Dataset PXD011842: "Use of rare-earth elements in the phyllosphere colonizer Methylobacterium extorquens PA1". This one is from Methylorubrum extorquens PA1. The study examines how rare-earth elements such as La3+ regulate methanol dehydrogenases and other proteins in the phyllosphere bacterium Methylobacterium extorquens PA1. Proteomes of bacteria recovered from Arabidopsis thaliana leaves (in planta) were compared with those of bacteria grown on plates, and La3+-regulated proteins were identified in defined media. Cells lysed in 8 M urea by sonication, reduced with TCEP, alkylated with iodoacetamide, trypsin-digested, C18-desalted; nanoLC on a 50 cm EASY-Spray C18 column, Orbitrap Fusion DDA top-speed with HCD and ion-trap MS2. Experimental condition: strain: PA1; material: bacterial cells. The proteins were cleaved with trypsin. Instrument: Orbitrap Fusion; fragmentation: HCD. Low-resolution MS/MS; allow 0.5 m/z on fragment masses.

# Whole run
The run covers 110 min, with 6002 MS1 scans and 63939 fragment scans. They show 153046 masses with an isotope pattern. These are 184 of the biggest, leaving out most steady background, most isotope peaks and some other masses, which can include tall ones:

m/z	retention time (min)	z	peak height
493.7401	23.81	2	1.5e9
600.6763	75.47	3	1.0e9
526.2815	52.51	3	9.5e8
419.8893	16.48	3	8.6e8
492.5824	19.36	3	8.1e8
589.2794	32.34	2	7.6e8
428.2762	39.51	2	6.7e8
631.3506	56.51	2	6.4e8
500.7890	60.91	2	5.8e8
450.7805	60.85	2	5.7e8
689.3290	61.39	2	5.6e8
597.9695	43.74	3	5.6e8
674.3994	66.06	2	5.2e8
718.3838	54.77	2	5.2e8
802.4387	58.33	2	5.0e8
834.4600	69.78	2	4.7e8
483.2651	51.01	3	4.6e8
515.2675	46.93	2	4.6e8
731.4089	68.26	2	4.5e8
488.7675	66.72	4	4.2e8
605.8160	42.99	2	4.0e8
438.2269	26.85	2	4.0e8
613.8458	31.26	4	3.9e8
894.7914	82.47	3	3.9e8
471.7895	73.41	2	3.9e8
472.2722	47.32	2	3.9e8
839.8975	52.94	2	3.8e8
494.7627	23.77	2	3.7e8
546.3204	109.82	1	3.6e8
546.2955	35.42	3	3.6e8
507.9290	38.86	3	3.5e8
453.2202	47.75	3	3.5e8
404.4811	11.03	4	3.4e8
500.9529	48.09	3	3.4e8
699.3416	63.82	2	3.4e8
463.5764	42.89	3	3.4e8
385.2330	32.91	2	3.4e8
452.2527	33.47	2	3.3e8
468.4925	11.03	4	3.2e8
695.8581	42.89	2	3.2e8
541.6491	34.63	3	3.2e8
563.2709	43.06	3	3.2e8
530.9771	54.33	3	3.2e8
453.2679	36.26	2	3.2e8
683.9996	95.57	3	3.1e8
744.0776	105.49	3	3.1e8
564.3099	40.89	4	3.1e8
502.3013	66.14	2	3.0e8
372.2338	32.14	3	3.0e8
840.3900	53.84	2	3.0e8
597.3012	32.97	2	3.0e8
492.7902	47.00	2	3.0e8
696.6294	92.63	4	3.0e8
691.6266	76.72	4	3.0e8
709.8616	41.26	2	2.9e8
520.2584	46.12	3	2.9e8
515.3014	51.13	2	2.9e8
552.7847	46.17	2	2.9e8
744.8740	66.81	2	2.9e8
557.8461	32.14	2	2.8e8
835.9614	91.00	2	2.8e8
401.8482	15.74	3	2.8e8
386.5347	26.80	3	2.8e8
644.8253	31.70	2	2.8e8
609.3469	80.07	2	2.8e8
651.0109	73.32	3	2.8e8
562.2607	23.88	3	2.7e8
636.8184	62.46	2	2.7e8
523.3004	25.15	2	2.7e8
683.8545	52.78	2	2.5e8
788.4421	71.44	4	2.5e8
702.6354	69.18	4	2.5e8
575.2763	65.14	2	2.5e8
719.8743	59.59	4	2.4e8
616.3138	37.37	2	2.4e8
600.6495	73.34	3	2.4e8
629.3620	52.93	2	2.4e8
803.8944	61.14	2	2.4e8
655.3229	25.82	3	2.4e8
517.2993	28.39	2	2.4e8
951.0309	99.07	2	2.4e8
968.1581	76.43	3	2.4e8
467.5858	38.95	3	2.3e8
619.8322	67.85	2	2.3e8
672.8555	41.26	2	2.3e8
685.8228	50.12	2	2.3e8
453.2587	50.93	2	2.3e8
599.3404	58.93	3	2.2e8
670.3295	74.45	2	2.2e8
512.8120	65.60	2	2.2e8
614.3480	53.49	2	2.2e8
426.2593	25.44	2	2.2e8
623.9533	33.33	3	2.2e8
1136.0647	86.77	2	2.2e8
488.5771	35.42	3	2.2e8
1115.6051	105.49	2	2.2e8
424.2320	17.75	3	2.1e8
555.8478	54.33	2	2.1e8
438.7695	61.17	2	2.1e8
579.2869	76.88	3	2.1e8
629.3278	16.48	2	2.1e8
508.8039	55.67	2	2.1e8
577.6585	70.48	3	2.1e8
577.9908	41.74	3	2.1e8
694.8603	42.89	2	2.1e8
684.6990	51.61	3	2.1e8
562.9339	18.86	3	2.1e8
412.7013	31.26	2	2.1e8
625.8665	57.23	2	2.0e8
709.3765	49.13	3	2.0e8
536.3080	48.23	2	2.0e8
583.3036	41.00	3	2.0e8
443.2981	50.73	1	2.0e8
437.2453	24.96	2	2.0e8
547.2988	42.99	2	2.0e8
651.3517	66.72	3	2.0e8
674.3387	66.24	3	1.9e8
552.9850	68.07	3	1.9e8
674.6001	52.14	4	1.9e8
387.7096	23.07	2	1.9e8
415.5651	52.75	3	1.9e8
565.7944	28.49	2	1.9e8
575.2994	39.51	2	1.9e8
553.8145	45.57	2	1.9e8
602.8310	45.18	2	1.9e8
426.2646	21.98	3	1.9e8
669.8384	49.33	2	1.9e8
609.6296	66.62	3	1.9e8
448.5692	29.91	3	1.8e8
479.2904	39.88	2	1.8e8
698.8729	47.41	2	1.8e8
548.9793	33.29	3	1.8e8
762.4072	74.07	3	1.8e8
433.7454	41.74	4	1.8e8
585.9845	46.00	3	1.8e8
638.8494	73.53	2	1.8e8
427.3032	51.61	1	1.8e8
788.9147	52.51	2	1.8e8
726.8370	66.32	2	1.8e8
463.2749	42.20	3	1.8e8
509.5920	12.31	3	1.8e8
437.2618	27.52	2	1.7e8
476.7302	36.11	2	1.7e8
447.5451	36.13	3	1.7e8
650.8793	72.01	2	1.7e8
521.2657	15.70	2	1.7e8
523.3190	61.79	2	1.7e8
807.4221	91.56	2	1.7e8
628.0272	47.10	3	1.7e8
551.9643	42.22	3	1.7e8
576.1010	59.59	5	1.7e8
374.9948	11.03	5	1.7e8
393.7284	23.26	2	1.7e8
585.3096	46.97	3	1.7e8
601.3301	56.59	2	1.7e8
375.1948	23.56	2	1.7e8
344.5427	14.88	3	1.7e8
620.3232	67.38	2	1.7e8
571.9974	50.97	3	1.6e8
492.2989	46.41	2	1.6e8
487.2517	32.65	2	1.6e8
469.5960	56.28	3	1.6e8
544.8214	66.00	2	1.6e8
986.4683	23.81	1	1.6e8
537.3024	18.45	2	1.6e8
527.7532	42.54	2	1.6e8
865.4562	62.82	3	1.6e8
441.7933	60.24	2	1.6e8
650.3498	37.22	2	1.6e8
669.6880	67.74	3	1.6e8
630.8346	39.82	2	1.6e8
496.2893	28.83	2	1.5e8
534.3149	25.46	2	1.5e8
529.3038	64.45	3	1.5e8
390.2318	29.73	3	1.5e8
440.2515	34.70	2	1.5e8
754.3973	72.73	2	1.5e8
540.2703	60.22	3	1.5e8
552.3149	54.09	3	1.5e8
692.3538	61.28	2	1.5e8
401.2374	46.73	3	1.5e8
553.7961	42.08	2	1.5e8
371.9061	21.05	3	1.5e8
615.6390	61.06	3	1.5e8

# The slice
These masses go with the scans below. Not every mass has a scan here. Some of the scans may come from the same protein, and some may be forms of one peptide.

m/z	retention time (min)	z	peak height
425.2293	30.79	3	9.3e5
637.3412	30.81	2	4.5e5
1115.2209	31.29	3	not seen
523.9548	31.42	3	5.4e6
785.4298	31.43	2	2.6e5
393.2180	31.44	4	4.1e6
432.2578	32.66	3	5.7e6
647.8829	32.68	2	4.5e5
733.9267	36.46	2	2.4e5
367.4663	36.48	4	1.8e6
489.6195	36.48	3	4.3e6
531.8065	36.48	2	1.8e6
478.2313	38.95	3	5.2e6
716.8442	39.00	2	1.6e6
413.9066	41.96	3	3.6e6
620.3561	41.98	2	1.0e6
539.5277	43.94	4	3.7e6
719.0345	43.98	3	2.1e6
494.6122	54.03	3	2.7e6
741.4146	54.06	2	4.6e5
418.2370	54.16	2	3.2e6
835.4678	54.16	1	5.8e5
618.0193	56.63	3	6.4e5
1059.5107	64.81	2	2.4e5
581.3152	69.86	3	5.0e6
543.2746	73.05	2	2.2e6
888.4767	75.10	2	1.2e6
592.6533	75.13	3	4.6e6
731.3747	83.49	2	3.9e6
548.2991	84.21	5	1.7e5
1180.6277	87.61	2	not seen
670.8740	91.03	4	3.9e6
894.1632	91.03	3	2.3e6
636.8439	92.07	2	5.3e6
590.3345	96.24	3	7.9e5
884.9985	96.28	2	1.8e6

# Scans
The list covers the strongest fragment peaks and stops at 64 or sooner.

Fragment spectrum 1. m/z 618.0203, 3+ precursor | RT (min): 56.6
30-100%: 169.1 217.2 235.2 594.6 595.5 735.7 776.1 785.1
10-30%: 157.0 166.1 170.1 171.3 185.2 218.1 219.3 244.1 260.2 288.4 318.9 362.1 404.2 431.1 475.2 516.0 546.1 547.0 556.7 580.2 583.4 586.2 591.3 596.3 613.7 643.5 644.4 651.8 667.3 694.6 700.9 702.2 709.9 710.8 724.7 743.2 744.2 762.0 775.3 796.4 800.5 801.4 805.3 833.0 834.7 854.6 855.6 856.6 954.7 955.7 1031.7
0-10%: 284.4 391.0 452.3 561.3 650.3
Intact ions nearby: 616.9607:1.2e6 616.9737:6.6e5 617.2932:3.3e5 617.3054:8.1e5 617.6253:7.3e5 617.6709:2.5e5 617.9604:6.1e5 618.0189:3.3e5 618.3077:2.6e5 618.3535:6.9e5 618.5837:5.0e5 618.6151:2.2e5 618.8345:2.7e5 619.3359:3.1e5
Ions assigned:
b2	185.2
y2	260.2
b3	284.4
y12^2	735.7
y13-H2O^2	776.1
y13^2	785.1
y14^2	834.7
Proposed sequence: LAVVHNGIIENFRELK
Probability correct: 0.90
Protein: Glutamine--fructose-6-phosphate aminotransferase [isomerizing] (glmS, B7KP50, Methylorubrum extorquens)

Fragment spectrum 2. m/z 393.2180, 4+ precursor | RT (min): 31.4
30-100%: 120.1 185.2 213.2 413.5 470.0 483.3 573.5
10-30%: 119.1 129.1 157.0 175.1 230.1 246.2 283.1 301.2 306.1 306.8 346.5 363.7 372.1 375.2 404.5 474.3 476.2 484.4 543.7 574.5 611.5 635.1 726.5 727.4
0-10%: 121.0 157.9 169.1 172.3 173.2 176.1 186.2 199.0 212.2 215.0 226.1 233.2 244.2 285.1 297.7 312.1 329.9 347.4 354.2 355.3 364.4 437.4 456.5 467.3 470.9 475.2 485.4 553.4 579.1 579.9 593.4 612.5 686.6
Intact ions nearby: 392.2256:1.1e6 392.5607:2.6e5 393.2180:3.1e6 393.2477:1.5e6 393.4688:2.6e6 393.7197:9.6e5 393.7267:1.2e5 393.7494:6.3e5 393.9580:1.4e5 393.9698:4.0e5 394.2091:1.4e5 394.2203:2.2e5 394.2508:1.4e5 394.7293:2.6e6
Ions assigned:
F immonium	120.1
y1	175.1
b2	185.2
y7^2	413.5
b5-H2O	467.3
y8^2	470.0
y4	483.3
y9^2	543.7
y10^2	579.1
y5-H2O	593.4
y5	611.5
y5 13C	612.5
y6	726.5
y6 13C	727.4
Proposed sequence: IATQAFLVDKGNHR
Probability correct: 0.99
Protein: Glutamine--fructose-6-phosphate aminotransferase [isomerizing] (glmS, B7KP50, Methylorubrum extorquens)

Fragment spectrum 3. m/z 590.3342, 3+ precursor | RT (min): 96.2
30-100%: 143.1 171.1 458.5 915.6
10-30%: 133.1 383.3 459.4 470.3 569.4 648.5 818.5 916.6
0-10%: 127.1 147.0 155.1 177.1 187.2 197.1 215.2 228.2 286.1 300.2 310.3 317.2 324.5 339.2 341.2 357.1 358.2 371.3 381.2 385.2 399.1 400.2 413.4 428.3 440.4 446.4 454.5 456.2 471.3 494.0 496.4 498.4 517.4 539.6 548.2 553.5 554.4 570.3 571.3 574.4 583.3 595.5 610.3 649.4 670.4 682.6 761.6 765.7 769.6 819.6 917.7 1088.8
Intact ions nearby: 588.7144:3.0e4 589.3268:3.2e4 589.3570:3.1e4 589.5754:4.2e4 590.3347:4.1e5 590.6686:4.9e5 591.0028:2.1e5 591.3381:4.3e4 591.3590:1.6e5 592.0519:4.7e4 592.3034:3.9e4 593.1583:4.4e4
Ions assigned:
a2	143.1
b2	171.1
y2-H2O	228.2
y3	317.2
b4	385.2
y4	446.4
b5	456.2
y9^2	458.5
y10^2	494.0
y5	517.4
b6	569.4
b6 13C	570.3
y6	648.5
y6 13C	649.4
b7	682.6
y7	761.6
y8	818.5
y8 13C	819.6
y9	915.6
y9 13C	916.6
Proposed sequence: AVVDALITAPGLMAEAVK
Probability correct: 0.99
Protein: Glutamine--fructose-6-phosphate aminotransferase [isomerizing] (glmS, B7KP50, Methylorubrum extorquens)

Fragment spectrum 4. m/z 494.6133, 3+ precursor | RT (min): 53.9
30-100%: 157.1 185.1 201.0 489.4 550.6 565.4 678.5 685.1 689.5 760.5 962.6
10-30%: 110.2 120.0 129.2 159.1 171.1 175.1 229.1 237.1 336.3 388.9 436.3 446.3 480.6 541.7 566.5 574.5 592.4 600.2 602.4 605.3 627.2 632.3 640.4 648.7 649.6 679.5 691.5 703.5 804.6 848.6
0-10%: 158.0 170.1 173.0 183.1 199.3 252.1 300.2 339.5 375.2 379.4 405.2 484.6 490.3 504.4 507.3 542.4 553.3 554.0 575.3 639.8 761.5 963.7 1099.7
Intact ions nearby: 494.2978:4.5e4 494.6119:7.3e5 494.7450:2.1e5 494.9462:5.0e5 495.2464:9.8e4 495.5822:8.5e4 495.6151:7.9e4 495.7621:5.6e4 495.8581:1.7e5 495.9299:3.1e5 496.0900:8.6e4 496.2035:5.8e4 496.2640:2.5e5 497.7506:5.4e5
Relative to scan 1, the neutral mass is about 370.22 Da lighter. Recurring here: scan 1's b2. Shifted by that mass, divided by the ion's charge: that scan's y12^2 to 550.6 (y9^2 here), y13^2 to 600.2 (y10^2 here), y14^2 to 649.6 (y11^2 here).
Ions assigned:
H immonium	110.2
y1	175.1
b2	185.1
y3	436.3
y9^2	550.6
y4	565.4
y4 13C	566.5
y10^2	600.2
y11^2	649.6
y5	678.5
y5 13C	679.5
y12^2	685.1
b7	691.5
b8	804.6
y7	848.6
y8	962.6
y8 13C	963.7
y9	1099.7
Proposed sequence: LAVVHNGIIENFR
Probability correct: 0.99
Protein: Glutamine--fructose-6-phosphate aminotransferase [isomerizing] (glmS, B7KP50, Methylorubrum extorquens)

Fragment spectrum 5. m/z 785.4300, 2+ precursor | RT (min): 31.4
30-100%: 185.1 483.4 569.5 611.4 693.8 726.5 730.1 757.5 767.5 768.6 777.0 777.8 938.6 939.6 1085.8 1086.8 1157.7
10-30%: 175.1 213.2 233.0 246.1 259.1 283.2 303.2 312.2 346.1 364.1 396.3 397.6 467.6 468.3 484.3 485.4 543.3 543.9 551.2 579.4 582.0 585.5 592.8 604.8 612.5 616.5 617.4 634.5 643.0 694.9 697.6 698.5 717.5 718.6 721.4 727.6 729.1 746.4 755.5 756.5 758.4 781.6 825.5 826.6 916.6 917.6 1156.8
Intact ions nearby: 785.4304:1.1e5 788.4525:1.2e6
The same neutral mass as scan 2, in a different charge state and at about the same time. Shared peaks include scan 2's b2, y1, y4, y5 and y6.
Ions assigned:
y1	175.1
b2	185.1
y2	312.2
b4-H2O	396.3
b5-NH3	468.3
y4	483.4
y4 13C	484.3
b5	485.4
y5	611.4
y5 13C	612.5
y11^2	643.0
y12^2	693.8
y6	726.5
y13^2	729.1
y7	825.5
y8	938.6
y9	1085.8
y10	1156.8
Proposed sequence: IATQAFLVDKGNHR
Probability correct: 0.99
Protein: Glutamine--fructose-6-phosphate aminotransferase [isomerizing] (glmS, B7KP50, Methylorubrum extorquens)

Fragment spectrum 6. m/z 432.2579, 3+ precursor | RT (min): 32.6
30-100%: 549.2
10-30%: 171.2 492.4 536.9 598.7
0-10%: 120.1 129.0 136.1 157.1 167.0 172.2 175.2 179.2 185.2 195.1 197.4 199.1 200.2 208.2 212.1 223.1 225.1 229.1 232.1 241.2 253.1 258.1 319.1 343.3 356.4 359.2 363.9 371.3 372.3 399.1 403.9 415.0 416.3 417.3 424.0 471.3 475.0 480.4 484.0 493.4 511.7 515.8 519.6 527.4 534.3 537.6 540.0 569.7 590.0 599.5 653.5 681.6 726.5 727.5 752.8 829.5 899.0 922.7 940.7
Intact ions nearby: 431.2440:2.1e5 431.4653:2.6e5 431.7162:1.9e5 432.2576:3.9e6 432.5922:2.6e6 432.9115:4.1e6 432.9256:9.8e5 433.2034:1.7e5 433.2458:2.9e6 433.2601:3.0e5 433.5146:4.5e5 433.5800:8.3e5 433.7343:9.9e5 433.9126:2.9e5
Ions assigned:
a2	171.2
y1	175.2
b2	199.1
y3	319.1
y4	416.3
y9^2	492.4
y10-H2O^2	540.0
y10^2	549.2
y11^2	598.7
y7	726.5
Proposed sequence: VVITRPNVPSGR
Probability correct: 0.99
Protein: Putative phosphate starvation induced PhoH-like protein (TK0001_0002, A0A2N9AGV1, Methylorubrum extorquens)

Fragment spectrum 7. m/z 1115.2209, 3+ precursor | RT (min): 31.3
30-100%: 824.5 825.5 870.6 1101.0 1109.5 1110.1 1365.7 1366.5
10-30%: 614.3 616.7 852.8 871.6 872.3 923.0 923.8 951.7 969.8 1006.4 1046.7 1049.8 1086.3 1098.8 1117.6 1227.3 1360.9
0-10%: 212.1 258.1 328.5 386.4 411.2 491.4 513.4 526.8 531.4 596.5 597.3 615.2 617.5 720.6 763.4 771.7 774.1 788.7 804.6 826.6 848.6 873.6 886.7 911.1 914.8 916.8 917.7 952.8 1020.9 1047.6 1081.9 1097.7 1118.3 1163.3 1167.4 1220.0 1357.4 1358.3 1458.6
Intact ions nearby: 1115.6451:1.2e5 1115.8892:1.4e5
Ions assigned: none made
Proposed sequence: none found

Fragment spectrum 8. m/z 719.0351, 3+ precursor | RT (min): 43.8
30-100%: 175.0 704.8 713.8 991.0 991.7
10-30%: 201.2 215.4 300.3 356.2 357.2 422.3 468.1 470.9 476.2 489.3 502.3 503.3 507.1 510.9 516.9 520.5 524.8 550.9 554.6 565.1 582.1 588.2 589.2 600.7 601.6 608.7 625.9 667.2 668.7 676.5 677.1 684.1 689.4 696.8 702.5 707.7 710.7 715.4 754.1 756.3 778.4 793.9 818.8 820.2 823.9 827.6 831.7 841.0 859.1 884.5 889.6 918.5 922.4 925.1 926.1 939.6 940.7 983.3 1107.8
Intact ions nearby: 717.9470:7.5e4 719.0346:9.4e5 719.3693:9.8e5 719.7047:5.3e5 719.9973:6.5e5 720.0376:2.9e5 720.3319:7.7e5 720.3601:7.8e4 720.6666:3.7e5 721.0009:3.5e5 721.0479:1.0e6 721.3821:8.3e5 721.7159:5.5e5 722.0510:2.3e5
Ions assigned:
y1	175.0
b4-H2O	502.3
b4-NH3 or y13^3	503.3
b4	520.5
y10^2	554.6
y12^2	689.4
b12-H2O^2	704.8
y13^2	754.1
b6	778.4
y14^2	818.8
y8	939.6
y8 13C	940.7
b17^2	991.0
y10	1107.8
Proposed sequence: TRFDEERNPAPIQPLTDR
Probability correct: 0.99
Protein: Putative phosphate starvation induced PhoH-like protein (TK0001_0002, A0A2N9AGV1, Methylorubrum extorquens)

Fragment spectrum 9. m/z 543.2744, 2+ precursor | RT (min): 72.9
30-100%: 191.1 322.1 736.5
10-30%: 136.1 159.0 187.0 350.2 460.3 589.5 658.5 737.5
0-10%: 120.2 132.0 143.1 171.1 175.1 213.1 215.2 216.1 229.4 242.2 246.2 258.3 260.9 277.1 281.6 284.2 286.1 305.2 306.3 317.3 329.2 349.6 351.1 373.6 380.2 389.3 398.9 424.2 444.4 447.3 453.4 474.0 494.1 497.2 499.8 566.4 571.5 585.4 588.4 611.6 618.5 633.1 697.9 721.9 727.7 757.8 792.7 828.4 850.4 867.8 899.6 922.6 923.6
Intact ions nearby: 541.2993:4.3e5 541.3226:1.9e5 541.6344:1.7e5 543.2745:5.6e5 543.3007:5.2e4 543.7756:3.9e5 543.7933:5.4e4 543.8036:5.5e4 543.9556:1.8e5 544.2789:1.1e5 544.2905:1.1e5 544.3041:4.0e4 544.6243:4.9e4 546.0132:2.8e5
Ions assigned:
F immonium	120.2
W immonium	159.0
y1	175.1
y2	246.2
a2	322.1
b2	350.2
y4	460.3
b3	497.2
y5	589.5
y6	736.5
y6 13C	737.5
y7	922.6
y7 13C	923.6
Proposed sequence: YWFETLAR
Probability correct: 0.99
Protein: Glutamine--fructose-6-phosphate aminotransferase [isomerizing] (glmS, B7KP50, Methylorubrum extorquens)

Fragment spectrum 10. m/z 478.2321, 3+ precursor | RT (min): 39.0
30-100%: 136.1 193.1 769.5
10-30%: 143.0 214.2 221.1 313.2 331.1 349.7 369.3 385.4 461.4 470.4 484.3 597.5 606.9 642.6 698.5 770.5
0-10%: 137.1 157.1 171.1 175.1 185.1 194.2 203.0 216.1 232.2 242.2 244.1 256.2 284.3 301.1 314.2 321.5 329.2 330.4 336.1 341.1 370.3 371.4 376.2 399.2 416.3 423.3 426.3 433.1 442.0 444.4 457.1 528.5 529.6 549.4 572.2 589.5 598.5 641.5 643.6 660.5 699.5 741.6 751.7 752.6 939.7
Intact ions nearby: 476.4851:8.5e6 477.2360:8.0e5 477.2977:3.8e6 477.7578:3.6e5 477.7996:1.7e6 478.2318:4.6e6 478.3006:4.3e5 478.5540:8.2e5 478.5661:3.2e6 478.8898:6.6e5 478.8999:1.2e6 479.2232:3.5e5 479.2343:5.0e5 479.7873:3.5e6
Ions assigned:
Y immonium	136.1
y1	175.1
y3^2	185.1
a2	193.1
y2-H2O	214.2
b2	221.1
y2	232.2
y6^2	349.7
y3	369.3
y3 13C	370.3
y7^2	385.4
b4	423.3
y8^2	442.0
y9-H2O^2	461.4
y9^2	470.4
y4	484.3
y11^2	549.4
y5	597.5
y5 13C	598.5
y12^2	606.9
y6	698.5
y6 13C	699.5
y7	769.5
y7 13C	770.5
y9	939.7
Proposed sequence: GYDSAGIATLDHGR
Probability correct: 0.99
Protein: Glutamine--fructose-6-phosphate aminotransferase [isomerizing] (glmS, B7KP50, Methylorubrum extorquens)

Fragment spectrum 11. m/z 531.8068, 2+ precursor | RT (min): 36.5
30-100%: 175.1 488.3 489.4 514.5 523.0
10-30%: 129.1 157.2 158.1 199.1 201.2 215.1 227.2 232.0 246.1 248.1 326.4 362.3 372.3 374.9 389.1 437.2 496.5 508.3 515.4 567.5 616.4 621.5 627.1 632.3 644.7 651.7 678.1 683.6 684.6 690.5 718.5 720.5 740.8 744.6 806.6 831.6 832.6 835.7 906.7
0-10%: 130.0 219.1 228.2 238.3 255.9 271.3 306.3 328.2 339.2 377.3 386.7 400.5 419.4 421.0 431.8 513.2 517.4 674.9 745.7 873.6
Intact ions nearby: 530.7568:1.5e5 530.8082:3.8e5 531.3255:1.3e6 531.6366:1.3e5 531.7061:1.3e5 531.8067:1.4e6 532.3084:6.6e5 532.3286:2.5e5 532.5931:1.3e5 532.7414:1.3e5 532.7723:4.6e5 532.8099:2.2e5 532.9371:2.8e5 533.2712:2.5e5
Ions assigned:
y1-H2O	157.2
y1-NH3	158.1
y1	175.1
y2-NH3	215.1
y2	232.0
y3-NH3	328.2
y8^2	496.5
y4	508.3
precursor-H2O^2	523.0
y5	621.5
b6	718.5
y6	720.5
b7	831.6
Proposed sequence: ARDVLYLGR
Probability correct: 0.99
Protein: Glutamine--fructose-6-phosphate aminotransferase [isomerizing] (glmS, B7KP50, Methylorubrum extorquens)

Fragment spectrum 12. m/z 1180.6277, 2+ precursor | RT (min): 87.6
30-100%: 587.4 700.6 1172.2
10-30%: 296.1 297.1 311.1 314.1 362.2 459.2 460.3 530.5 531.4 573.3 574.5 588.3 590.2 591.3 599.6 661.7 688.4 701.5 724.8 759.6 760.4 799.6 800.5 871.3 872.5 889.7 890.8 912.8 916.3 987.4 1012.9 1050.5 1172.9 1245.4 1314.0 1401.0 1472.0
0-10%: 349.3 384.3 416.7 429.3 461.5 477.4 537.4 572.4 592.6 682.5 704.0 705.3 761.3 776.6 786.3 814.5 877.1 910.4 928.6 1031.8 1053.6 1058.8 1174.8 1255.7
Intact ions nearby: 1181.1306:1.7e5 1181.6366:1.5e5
Ions assigned:
b3-NH3	297.1
y4	362.2
b4-NH3	460.3
b4	477.4
y6	530.5
b5-H2O	572.4
y7	587.4
y7 13C	588.3
y8-H2O	682.5
b6-NH3	688.4
y8	700.6
y8 13C	701.5
b6	705.3
b7-NH3	759.6
b7	776.6
y9	799.6
y9 13C	800.5
b8-NH3	872.5
b8	889.7
b8 13C	890.8
y10	912.8
y14	1314.0
y15	1401.0
y16	1472.0
Proposed sequence: QGQYLDALASSSQVIVLGPAGTGK
Probability correct: 0.99
Protein: Putative phosphate starvation induced PhoH-like protein (TK0001_0002, A0A2N9AGV1, Methylorubrum extorquens)

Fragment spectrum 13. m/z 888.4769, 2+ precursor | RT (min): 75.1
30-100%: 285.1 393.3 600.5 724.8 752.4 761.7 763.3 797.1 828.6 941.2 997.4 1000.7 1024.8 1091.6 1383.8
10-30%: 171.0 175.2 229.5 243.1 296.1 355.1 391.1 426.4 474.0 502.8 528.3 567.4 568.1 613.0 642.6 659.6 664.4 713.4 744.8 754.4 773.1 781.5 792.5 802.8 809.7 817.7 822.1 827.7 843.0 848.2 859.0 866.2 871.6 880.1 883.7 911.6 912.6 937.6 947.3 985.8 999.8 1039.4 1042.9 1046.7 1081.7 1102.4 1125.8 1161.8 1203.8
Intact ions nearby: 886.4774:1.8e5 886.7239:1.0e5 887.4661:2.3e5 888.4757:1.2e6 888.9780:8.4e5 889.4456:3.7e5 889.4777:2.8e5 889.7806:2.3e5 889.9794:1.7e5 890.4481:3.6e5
Ions assigned:
y1	175.2
b3	285.1
y3	393.3
y6	752.4
b8	911.6
b9	1024.8
b12	1383.8
Proposed sequence: GQVVLREELPFDFAR
Probability correct: 0.90
Protein: Glutamine--fructose-6-phosphate aminotransferase [isomerizing] (glmS, B7KP50, Methylorubrum extorquens)

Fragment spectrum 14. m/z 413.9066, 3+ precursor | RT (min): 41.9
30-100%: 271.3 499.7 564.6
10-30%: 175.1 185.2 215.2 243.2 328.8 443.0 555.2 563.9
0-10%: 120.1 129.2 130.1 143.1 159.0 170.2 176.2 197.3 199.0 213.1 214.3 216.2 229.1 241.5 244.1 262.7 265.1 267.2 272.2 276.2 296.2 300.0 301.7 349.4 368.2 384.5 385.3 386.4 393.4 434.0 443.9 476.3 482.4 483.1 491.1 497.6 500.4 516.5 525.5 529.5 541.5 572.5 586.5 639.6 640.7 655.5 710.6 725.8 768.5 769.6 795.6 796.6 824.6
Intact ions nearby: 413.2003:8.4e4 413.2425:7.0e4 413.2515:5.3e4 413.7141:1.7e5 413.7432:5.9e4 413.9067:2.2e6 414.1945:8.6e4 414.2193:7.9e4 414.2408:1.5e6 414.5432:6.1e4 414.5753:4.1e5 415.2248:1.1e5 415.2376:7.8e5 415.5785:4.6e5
Ions assigned:
y1	175.1
a2	215.2
b2	243.2
y4^2 or y2-NH3	271.3
y5^2	328.8
y3	385.3
y3 13C	386.4
y6^2	393.4
y7^2	443.0
y8^2	499.7
y4	541.5
y9-H2O^2 or y9-NH3^2	555.2
y9^2	563.9
Proposed sequence: LELVEDRPIR
Probability correct: 0.99
Protein: Putative phosphate starvation induced PhoH-like protein (TK0001_0002, A0A2N9AGV1, Methylorubrum extorquens)

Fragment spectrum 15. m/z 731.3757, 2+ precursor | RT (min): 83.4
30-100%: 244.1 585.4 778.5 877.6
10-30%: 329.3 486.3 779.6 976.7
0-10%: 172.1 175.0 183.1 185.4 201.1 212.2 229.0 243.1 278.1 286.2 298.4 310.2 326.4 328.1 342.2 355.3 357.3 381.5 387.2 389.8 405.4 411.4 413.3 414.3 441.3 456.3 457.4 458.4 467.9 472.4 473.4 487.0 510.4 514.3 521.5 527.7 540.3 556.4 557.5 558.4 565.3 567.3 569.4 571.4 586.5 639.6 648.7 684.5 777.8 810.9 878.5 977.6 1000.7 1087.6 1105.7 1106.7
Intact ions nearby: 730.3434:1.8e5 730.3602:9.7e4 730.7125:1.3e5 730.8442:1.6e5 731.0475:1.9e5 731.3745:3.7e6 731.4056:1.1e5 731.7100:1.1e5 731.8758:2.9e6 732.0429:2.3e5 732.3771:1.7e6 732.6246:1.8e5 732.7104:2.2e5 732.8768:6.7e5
Ions assigned:
b3	244.1
a4	329.3
b4	357.3
y6^2	389.8
y3	405.4
a5	458.4
b5	486.3
b6	585.4
b6 13C	586.5
b7	684.5
y6	778.5
y6 13C	779.6
y7	877.6
y7 13C	878.5
y8	976.7
y8 13C	977.6
y9-H2O	1087.6
y9	1105.7
y9 13C	1106.7
Proposed sequence: AGDIEVVPFEVMR
Probability correct: 0.99
Protein: Putative phosphate starvation induced PhoH-like protein (TK0001_0002, A0A2N9AGV1, Methylorubrum extorquens)

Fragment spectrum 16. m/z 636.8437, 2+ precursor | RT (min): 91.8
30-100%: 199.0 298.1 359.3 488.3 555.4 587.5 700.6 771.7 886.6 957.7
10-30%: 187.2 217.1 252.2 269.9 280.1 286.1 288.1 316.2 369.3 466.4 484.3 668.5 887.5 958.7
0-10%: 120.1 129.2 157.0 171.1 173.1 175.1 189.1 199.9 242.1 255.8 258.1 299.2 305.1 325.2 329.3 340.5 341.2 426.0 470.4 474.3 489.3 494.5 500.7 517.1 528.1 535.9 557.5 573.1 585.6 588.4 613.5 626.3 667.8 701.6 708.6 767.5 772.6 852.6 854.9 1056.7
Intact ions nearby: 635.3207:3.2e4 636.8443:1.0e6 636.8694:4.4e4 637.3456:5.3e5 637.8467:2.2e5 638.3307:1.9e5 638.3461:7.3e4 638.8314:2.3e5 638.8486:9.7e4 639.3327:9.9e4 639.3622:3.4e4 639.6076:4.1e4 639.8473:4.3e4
Ions assigned:
y1	175.1
a2	189.1
b2	217.1
b3-H2O	298.1
b3	316.2
y3	359.3
b4-H2O	369.3
a5	474.3
b5-H2O	484.3
y4	488.3
y4 13C	489.3
b6-H2O	555.4
y5	587.5
y5 13C	588.4
y6	700.6
y6 13C	701.6
b8-H2O	767.5
y7	771.7
y7 13C	772.6
y8	886.6
y8 13C	887.5
y9	957.7
y9 13C	958.7
y10	1056.7
Proposed sequence: ESVADALVEALR
Probability correct: 0.99
Protein: Glutamine--fructose-6-phosphate aminotransferase [isomerizing] (glmS, B7KP50, Methylorubrum extorquens)

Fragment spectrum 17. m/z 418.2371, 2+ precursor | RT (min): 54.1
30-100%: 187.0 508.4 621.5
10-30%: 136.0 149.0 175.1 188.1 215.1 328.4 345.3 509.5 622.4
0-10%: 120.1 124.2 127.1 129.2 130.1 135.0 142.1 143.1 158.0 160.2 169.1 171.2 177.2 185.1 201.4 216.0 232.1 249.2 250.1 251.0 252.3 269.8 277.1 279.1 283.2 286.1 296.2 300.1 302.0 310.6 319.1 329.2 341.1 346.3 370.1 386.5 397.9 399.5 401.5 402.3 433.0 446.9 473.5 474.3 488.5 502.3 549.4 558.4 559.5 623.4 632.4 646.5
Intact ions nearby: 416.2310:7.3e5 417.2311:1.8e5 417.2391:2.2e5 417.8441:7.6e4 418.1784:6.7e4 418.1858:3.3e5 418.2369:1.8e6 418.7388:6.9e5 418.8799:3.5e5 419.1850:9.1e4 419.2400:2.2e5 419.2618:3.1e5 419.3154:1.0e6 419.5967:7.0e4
Relative to scan 11, this peptide measures about 227.14 Da lighter. The peaks in common include scan 11's y1, y2, y4 and y5.
Ions assigned:
Y immonium	136.0
y1	175.1
a2	187.0
b2	215.1
y2	232.1
b3	328.4
y3	345.3
y4	508.4
y4 13C	509.5
y5	621.5
y5 13C	622.4
Proposed sequence: DVLYLGR
Probability correct: 0.99
Protein: Glutamine--fructose-6-phosphate aminotransferase [isomerizing] (glmS, B7KP50, Methylorubrum extorquens)

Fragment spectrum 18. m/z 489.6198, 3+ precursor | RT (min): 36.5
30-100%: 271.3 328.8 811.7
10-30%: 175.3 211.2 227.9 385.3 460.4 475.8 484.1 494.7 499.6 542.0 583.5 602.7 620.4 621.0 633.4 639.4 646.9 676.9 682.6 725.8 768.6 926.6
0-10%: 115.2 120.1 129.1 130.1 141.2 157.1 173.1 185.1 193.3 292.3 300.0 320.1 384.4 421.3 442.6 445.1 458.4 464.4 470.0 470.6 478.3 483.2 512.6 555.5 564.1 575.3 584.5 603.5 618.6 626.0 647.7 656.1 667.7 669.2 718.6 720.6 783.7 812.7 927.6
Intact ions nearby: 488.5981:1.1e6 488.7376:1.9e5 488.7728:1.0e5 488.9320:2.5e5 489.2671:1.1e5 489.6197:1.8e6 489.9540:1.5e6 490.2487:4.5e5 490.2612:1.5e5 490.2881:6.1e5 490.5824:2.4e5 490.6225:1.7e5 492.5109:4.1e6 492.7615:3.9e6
Relative to scan 14, this peptide measures about 227.14 Da heavier. The peaks in common include scan 14's y1, y3, y5^2, y8^2 and y9^2.
Ions assigned:
y1	175.3
y3^2	193.3
b2-NH3	211.2
y4^2 or y2-NH3	271.3
b5^2	292.3
y5^2	328.8
y6-H2O^2	384.4
y3	385.3
precursor-H2O^3	484.1
y8^2	499.6
b9^2	542.0
y9^2	564.1
b5	583.5
b5 13C	584.5
y10^2	620.4
b11^2	646.9
b6	682.6
b7	811.7
b7 13C	812.7
b8	926.6
b8 13C	927.6
Proposed sequence: ARLELVEDRPIR
Probability correct: 0.99
Protein: Putative phosphate starvation induced PhoH-like protein (TK0001_0002, A0A2N9AGV1, Methylorubrum extorquens)

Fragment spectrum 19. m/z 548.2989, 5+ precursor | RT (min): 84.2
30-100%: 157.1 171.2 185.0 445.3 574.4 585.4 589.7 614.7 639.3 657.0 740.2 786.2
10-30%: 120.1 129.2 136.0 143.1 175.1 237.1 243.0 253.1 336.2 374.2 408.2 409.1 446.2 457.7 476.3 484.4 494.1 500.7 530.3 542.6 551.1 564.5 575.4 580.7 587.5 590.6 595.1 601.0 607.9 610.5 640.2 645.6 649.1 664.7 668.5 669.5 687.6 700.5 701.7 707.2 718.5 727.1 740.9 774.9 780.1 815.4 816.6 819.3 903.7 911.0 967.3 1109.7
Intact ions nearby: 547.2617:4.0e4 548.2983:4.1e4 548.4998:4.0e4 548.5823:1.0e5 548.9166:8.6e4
Ions assigned:
F immonium	120.1
a2 or y1-H2O	157.1
y1	175.1
b2	185.0
y4	374.2
y5	445.3
y5 13C	446.2
y6	574.4
y6 13C	575.4
y16^3	607.9
y20^3	740.2
y21^3	786.2
y16^2	911.0
y20^2	1109.7
Proposed sequence: LAVVHNGIIEN(+0.98)FRELKSELEAAGAR
Probability correct: 0.50
Also possible: LAVVHN(+0.98)GIIENFRELKSELEAAGAR (0.40)
Too few site-determining ions to place the modification firmly.
Protein: Glutamine--fructose-6-phosphate aminotransferase [isomerizing] (glmS, B7KP50, Methylorubrum extorquens)

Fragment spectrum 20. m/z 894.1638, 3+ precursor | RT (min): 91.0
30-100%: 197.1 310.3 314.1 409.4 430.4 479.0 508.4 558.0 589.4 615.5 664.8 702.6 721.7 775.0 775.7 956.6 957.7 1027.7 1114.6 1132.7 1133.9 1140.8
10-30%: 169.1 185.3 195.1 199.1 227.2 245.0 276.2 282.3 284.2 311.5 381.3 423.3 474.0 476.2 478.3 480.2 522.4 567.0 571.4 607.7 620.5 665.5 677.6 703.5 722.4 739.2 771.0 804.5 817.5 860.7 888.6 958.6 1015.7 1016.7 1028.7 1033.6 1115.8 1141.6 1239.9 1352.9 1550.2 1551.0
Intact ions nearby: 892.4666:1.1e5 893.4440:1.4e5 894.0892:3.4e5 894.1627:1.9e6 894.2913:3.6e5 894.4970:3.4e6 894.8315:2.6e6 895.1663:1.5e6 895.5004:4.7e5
Ions assigned:
b2	195.1
y2	276.2
b8^2	409.4
y3	423.3
y7^2	430.4
b9^2	474.0
b11^2	567.0
b6	589.4
b12^2	615.5
y11^2	620.5
b13^2	664.8
b7	702.6
b7 13C	703.5
b14^2	721.7
b15^2	771.0
y14^2	775.0
b8	817.5
precursor-H2O^3	888.6
y8	956.6
y8 13C	957.7
b10-H2O	1015.7
b10-H2O 13C	1016.7
y9	1027.7
y9 13C	1028.7
b10	1033.6
b11	1132.7
b11 13C	1133.9
y10	1140.8
y10 13C	1141.6
y11	1239.9
y12	1352.9
Proposed sequence: HGPIALIDESVPVIVIAPHDAIFEK
Probability correct: 0.99
Protein: Glutamine--fructose-6-phosphate aminotransferase [isomerizing] (glmS, B7KP50, Methylorubrum extorquens)

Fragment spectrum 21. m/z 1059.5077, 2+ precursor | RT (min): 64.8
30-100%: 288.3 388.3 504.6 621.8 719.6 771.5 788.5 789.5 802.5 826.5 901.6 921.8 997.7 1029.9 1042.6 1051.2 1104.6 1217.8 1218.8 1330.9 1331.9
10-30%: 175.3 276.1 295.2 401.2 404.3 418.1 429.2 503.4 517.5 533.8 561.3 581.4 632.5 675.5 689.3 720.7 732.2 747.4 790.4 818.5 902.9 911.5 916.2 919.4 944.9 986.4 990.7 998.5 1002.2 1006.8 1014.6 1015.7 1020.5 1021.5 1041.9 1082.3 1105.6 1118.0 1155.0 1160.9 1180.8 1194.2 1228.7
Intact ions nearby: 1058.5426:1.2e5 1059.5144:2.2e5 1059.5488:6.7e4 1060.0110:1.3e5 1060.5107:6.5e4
Ions assigned:
y1	175.3
y2	288.3
b4	401.2
y4	504.6
b5	561.3
y5	632.5
b6	689.3
y6	719.6
y6 13C	720.7
b7-NH3	771.5
b7	788.5
y7	818.5
b8	901.6
y9	990.7
b9	1014.6
y10	1104.6
y10 13C	1105.6
y11	1217.8
y12	1330.9
y12 13C	1331.9
Proposed sequence: IGDDC(+57.02)QVIINGDVSQTDLR
Probability correct: 0.99
Protein: Putative phosphate starvation induced PhoH-like protein (TK0001_0002, A0A2N9AGV1, Methylorubrum extorquens)

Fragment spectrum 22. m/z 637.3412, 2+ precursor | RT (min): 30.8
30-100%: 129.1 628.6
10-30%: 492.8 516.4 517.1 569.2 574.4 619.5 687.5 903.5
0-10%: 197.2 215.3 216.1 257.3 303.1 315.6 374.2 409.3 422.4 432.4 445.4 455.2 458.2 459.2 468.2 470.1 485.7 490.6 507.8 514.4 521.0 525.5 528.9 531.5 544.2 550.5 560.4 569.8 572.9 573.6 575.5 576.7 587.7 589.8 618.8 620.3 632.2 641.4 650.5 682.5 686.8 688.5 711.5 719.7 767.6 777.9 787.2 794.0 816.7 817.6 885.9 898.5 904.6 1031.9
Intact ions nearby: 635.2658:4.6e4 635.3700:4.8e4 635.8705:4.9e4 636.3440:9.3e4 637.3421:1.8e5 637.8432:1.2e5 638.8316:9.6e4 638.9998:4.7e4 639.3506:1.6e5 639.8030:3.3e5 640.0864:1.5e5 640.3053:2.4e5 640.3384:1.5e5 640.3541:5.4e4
Ions assigned:
a2	215.3
y4	374.2
y5	445.4
y10^2	516.4
b5-H2O	569.2
y11^2	572.9
y6	574.4
precursor-H2O^2	628.6
b6-H2O	682.5
y7	687.5
y7 13C	688.5
y8	816.7
y8 13C	817.6
y9	903.5
y9 13C	904.6
Proposed sequence: ELKSELEAAGAR
Probability correct: 0.99
Protein: Glutamine--fructose-6-phosphate aminotransferase [isomerizing] (glmS, B7KP50, Methylorubrum extorquens)

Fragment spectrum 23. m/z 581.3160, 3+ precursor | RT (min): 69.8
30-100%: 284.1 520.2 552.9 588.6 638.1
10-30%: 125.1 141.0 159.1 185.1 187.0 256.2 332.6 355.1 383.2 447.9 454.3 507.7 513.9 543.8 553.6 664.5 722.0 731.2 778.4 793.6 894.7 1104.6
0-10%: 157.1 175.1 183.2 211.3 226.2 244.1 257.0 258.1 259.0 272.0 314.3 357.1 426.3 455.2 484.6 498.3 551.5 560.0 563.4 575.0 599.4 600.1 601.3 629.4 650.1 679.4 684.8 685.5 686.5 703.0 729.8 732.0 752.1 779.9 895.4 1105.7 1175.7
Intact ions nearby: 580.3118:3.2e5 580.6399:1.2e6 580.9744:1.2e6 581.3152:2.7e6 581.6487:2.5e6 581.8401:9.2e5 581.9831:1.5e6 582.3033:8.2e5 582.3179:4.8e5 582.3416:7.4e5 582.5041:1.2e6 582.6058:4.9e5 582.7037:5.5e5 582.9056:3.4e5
Ions assigned:
a2 or y1-H2O	157.1
W immonium	159.1
y1	175.1
b2	185.1
y7^2	447.9
y13^3	520.2
y14^3 or y9-H2O^2	543.8
y9^2	552.9
y4	563.4
y10^2	588.6
y11^2	638.1
y5	664.5
y12-H2O^2	722.0
y12^2	731.2
y13^2	779.9
y6	793.6
y7	894.7
y9	1104.6
y9 13C	1105.7
y10	1175.7
Proposed sequence: IAPWVAPLTETMKER
Probability correct: 0.99
Protein: Putative phosphate starvation induced PhoH-like protein (TK0001_0002, A0A2N9AGV1, Methylorubrum extorquens)

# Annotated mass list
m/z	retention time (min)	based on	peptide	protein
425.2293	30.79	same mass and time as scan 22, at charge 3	ELKSELEAAGAR	glmS
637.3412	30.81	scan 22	ELKSELEAAGAR	glmS
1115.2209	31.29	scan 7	unlabelled	-
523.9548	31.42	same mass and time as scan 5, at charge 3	IATQAFLVDKGNHR	glmS
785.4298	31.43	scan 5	IATQAFLVDKGNHR	glmS
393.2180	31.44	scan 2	IATQAFLVDKGNHR	glmS
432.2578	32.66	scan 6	VVITRPNVPSGR	Putative phosphate starvation induced PhoH-like protein (A0A2N9AGV1)
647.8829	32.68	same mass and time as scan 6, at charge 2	VVITRPNVPSGR	Putative phosphate starvation induced PhoH-like protein (A0A2N9AGV1)
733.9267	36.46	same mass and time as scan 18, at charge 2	ARLELVEDRPIR	Putative phosphate starvation induced PhoH-like protein (A0A2N9AGV1)
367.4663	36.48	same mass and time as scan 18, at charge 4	ARLELVEDRPIR	Putative phosphate starvation induced PhoH-like protein (A0A2N9AGV1)
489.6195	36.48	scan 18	ARLELVEDRPIR	Putative phosphate starvation induced PhoH-like protein (A0A2N9AGV1)
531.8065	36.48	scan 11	ARDVLYLGR	glmS
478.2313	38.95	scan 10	GYDSAGIATLDHGR	glmS
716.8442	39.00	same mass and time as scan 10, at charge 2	GYDSAGIATLDHGR	glmS
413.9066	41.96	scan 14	LELVEDRPIR	Putative phosphate starvation induced PhoH-like protein (A0A2N9AGV1)
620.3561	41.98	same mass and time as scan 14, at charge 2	LELVEDRPIR	Putative phosphate starvation induced PhoH-like protein (A0A2N9AGV1)
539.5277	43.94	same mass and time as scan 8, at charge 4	TRFDEERNPAPIQPLTDR	Putative phosphate starvation induced PhoH-like protein (A0A2N9AGV1)
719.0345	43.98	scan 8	TRFDEERNPAPIQPLTDR	Putative phosphate starvation induced PhoH-like protein (A0A2N9AGV1)
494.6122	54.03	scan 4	LAVVHNGIIENFR	glmS
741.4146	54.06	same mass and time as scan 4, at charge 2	LAVVHNGIIENFR	glmS
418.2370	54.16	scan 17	DVLYLGR	glmS
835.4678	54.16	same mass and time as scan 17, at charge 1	DVLYLGR	glmS
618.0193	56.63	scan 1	LAVVHNGIIENFRELK	glmS
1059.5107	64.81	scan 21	IGDDC(+57.02)QVIINGDVSQTDLR	Putative phosphate starvation induced PhoH-like protein (A0A2N9AGV1)
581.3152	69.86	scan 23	IAPWVAPLTETMKER	Putative phosphate starvation induced PhoH-like protein (A0A2N9AGV1)
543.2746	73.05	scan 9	YWFETLAR	glmS
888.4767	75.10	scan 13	GQVVLREELPFDFAR	glmS
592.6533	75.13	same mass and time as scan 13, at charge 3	GQVVLREELPFDFAR	glmS
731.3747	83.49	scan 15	AGDIEVVPFEVMR	Putative phosphate starvation induced PhoH-like protein (A0A2N9AGV1)
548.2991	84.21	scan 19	LAVVHNGIIEN(+0.98)FRELKSELEAAGAR (site uncertain)	glmS
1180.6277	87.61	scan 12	QGQYLDALASSSQVIVLGPAGTGK	Putative phosphate starvation induced PhoH-like protein (A0A2N9AGV1)
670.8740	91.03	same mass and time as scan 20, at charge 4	HGPIALIDESVPVIVIAPHDAIFEK	glmS
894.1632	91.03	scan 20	HGPIALIDESVPVIVIAPHDAIFEK	glmS
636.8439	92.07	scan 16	ESVADALVEALR	glmS
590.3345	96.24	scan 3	AVVDALITAPGLMAEAVK	glmS
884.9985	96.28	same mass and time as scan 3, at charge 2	AVVDALITAPGLMAEAVK	glmS

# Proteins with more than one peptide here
- Scans 1, 2, 3, 4, 5, 9, 10, 11, 13, 16, 17, 19, 20 and 22: 13 peptides of Glutamine--fructose-6-phosphate aminotransferase [isomerizing] (glmS, B7KP50, Methylorubrum extorquens). These scans cover residues 11-22, 28-41, 93-117, 236-249, 276-290, 311-318, 431-448, 463-471 and 503-527 of its 608 residues.
- Scans 6, 8, 12, 14, 15, 18, 21 and 23: 8 peptides of Putative phosphate starvation induced PhoH-like protein (TK0001_0002, A0A2N9AGV1, Methylorubrum extorquens). These scans cover residues 6-17, 21-62, 82-93, 106-120, 132-144 and 173-191 of its 238 residues.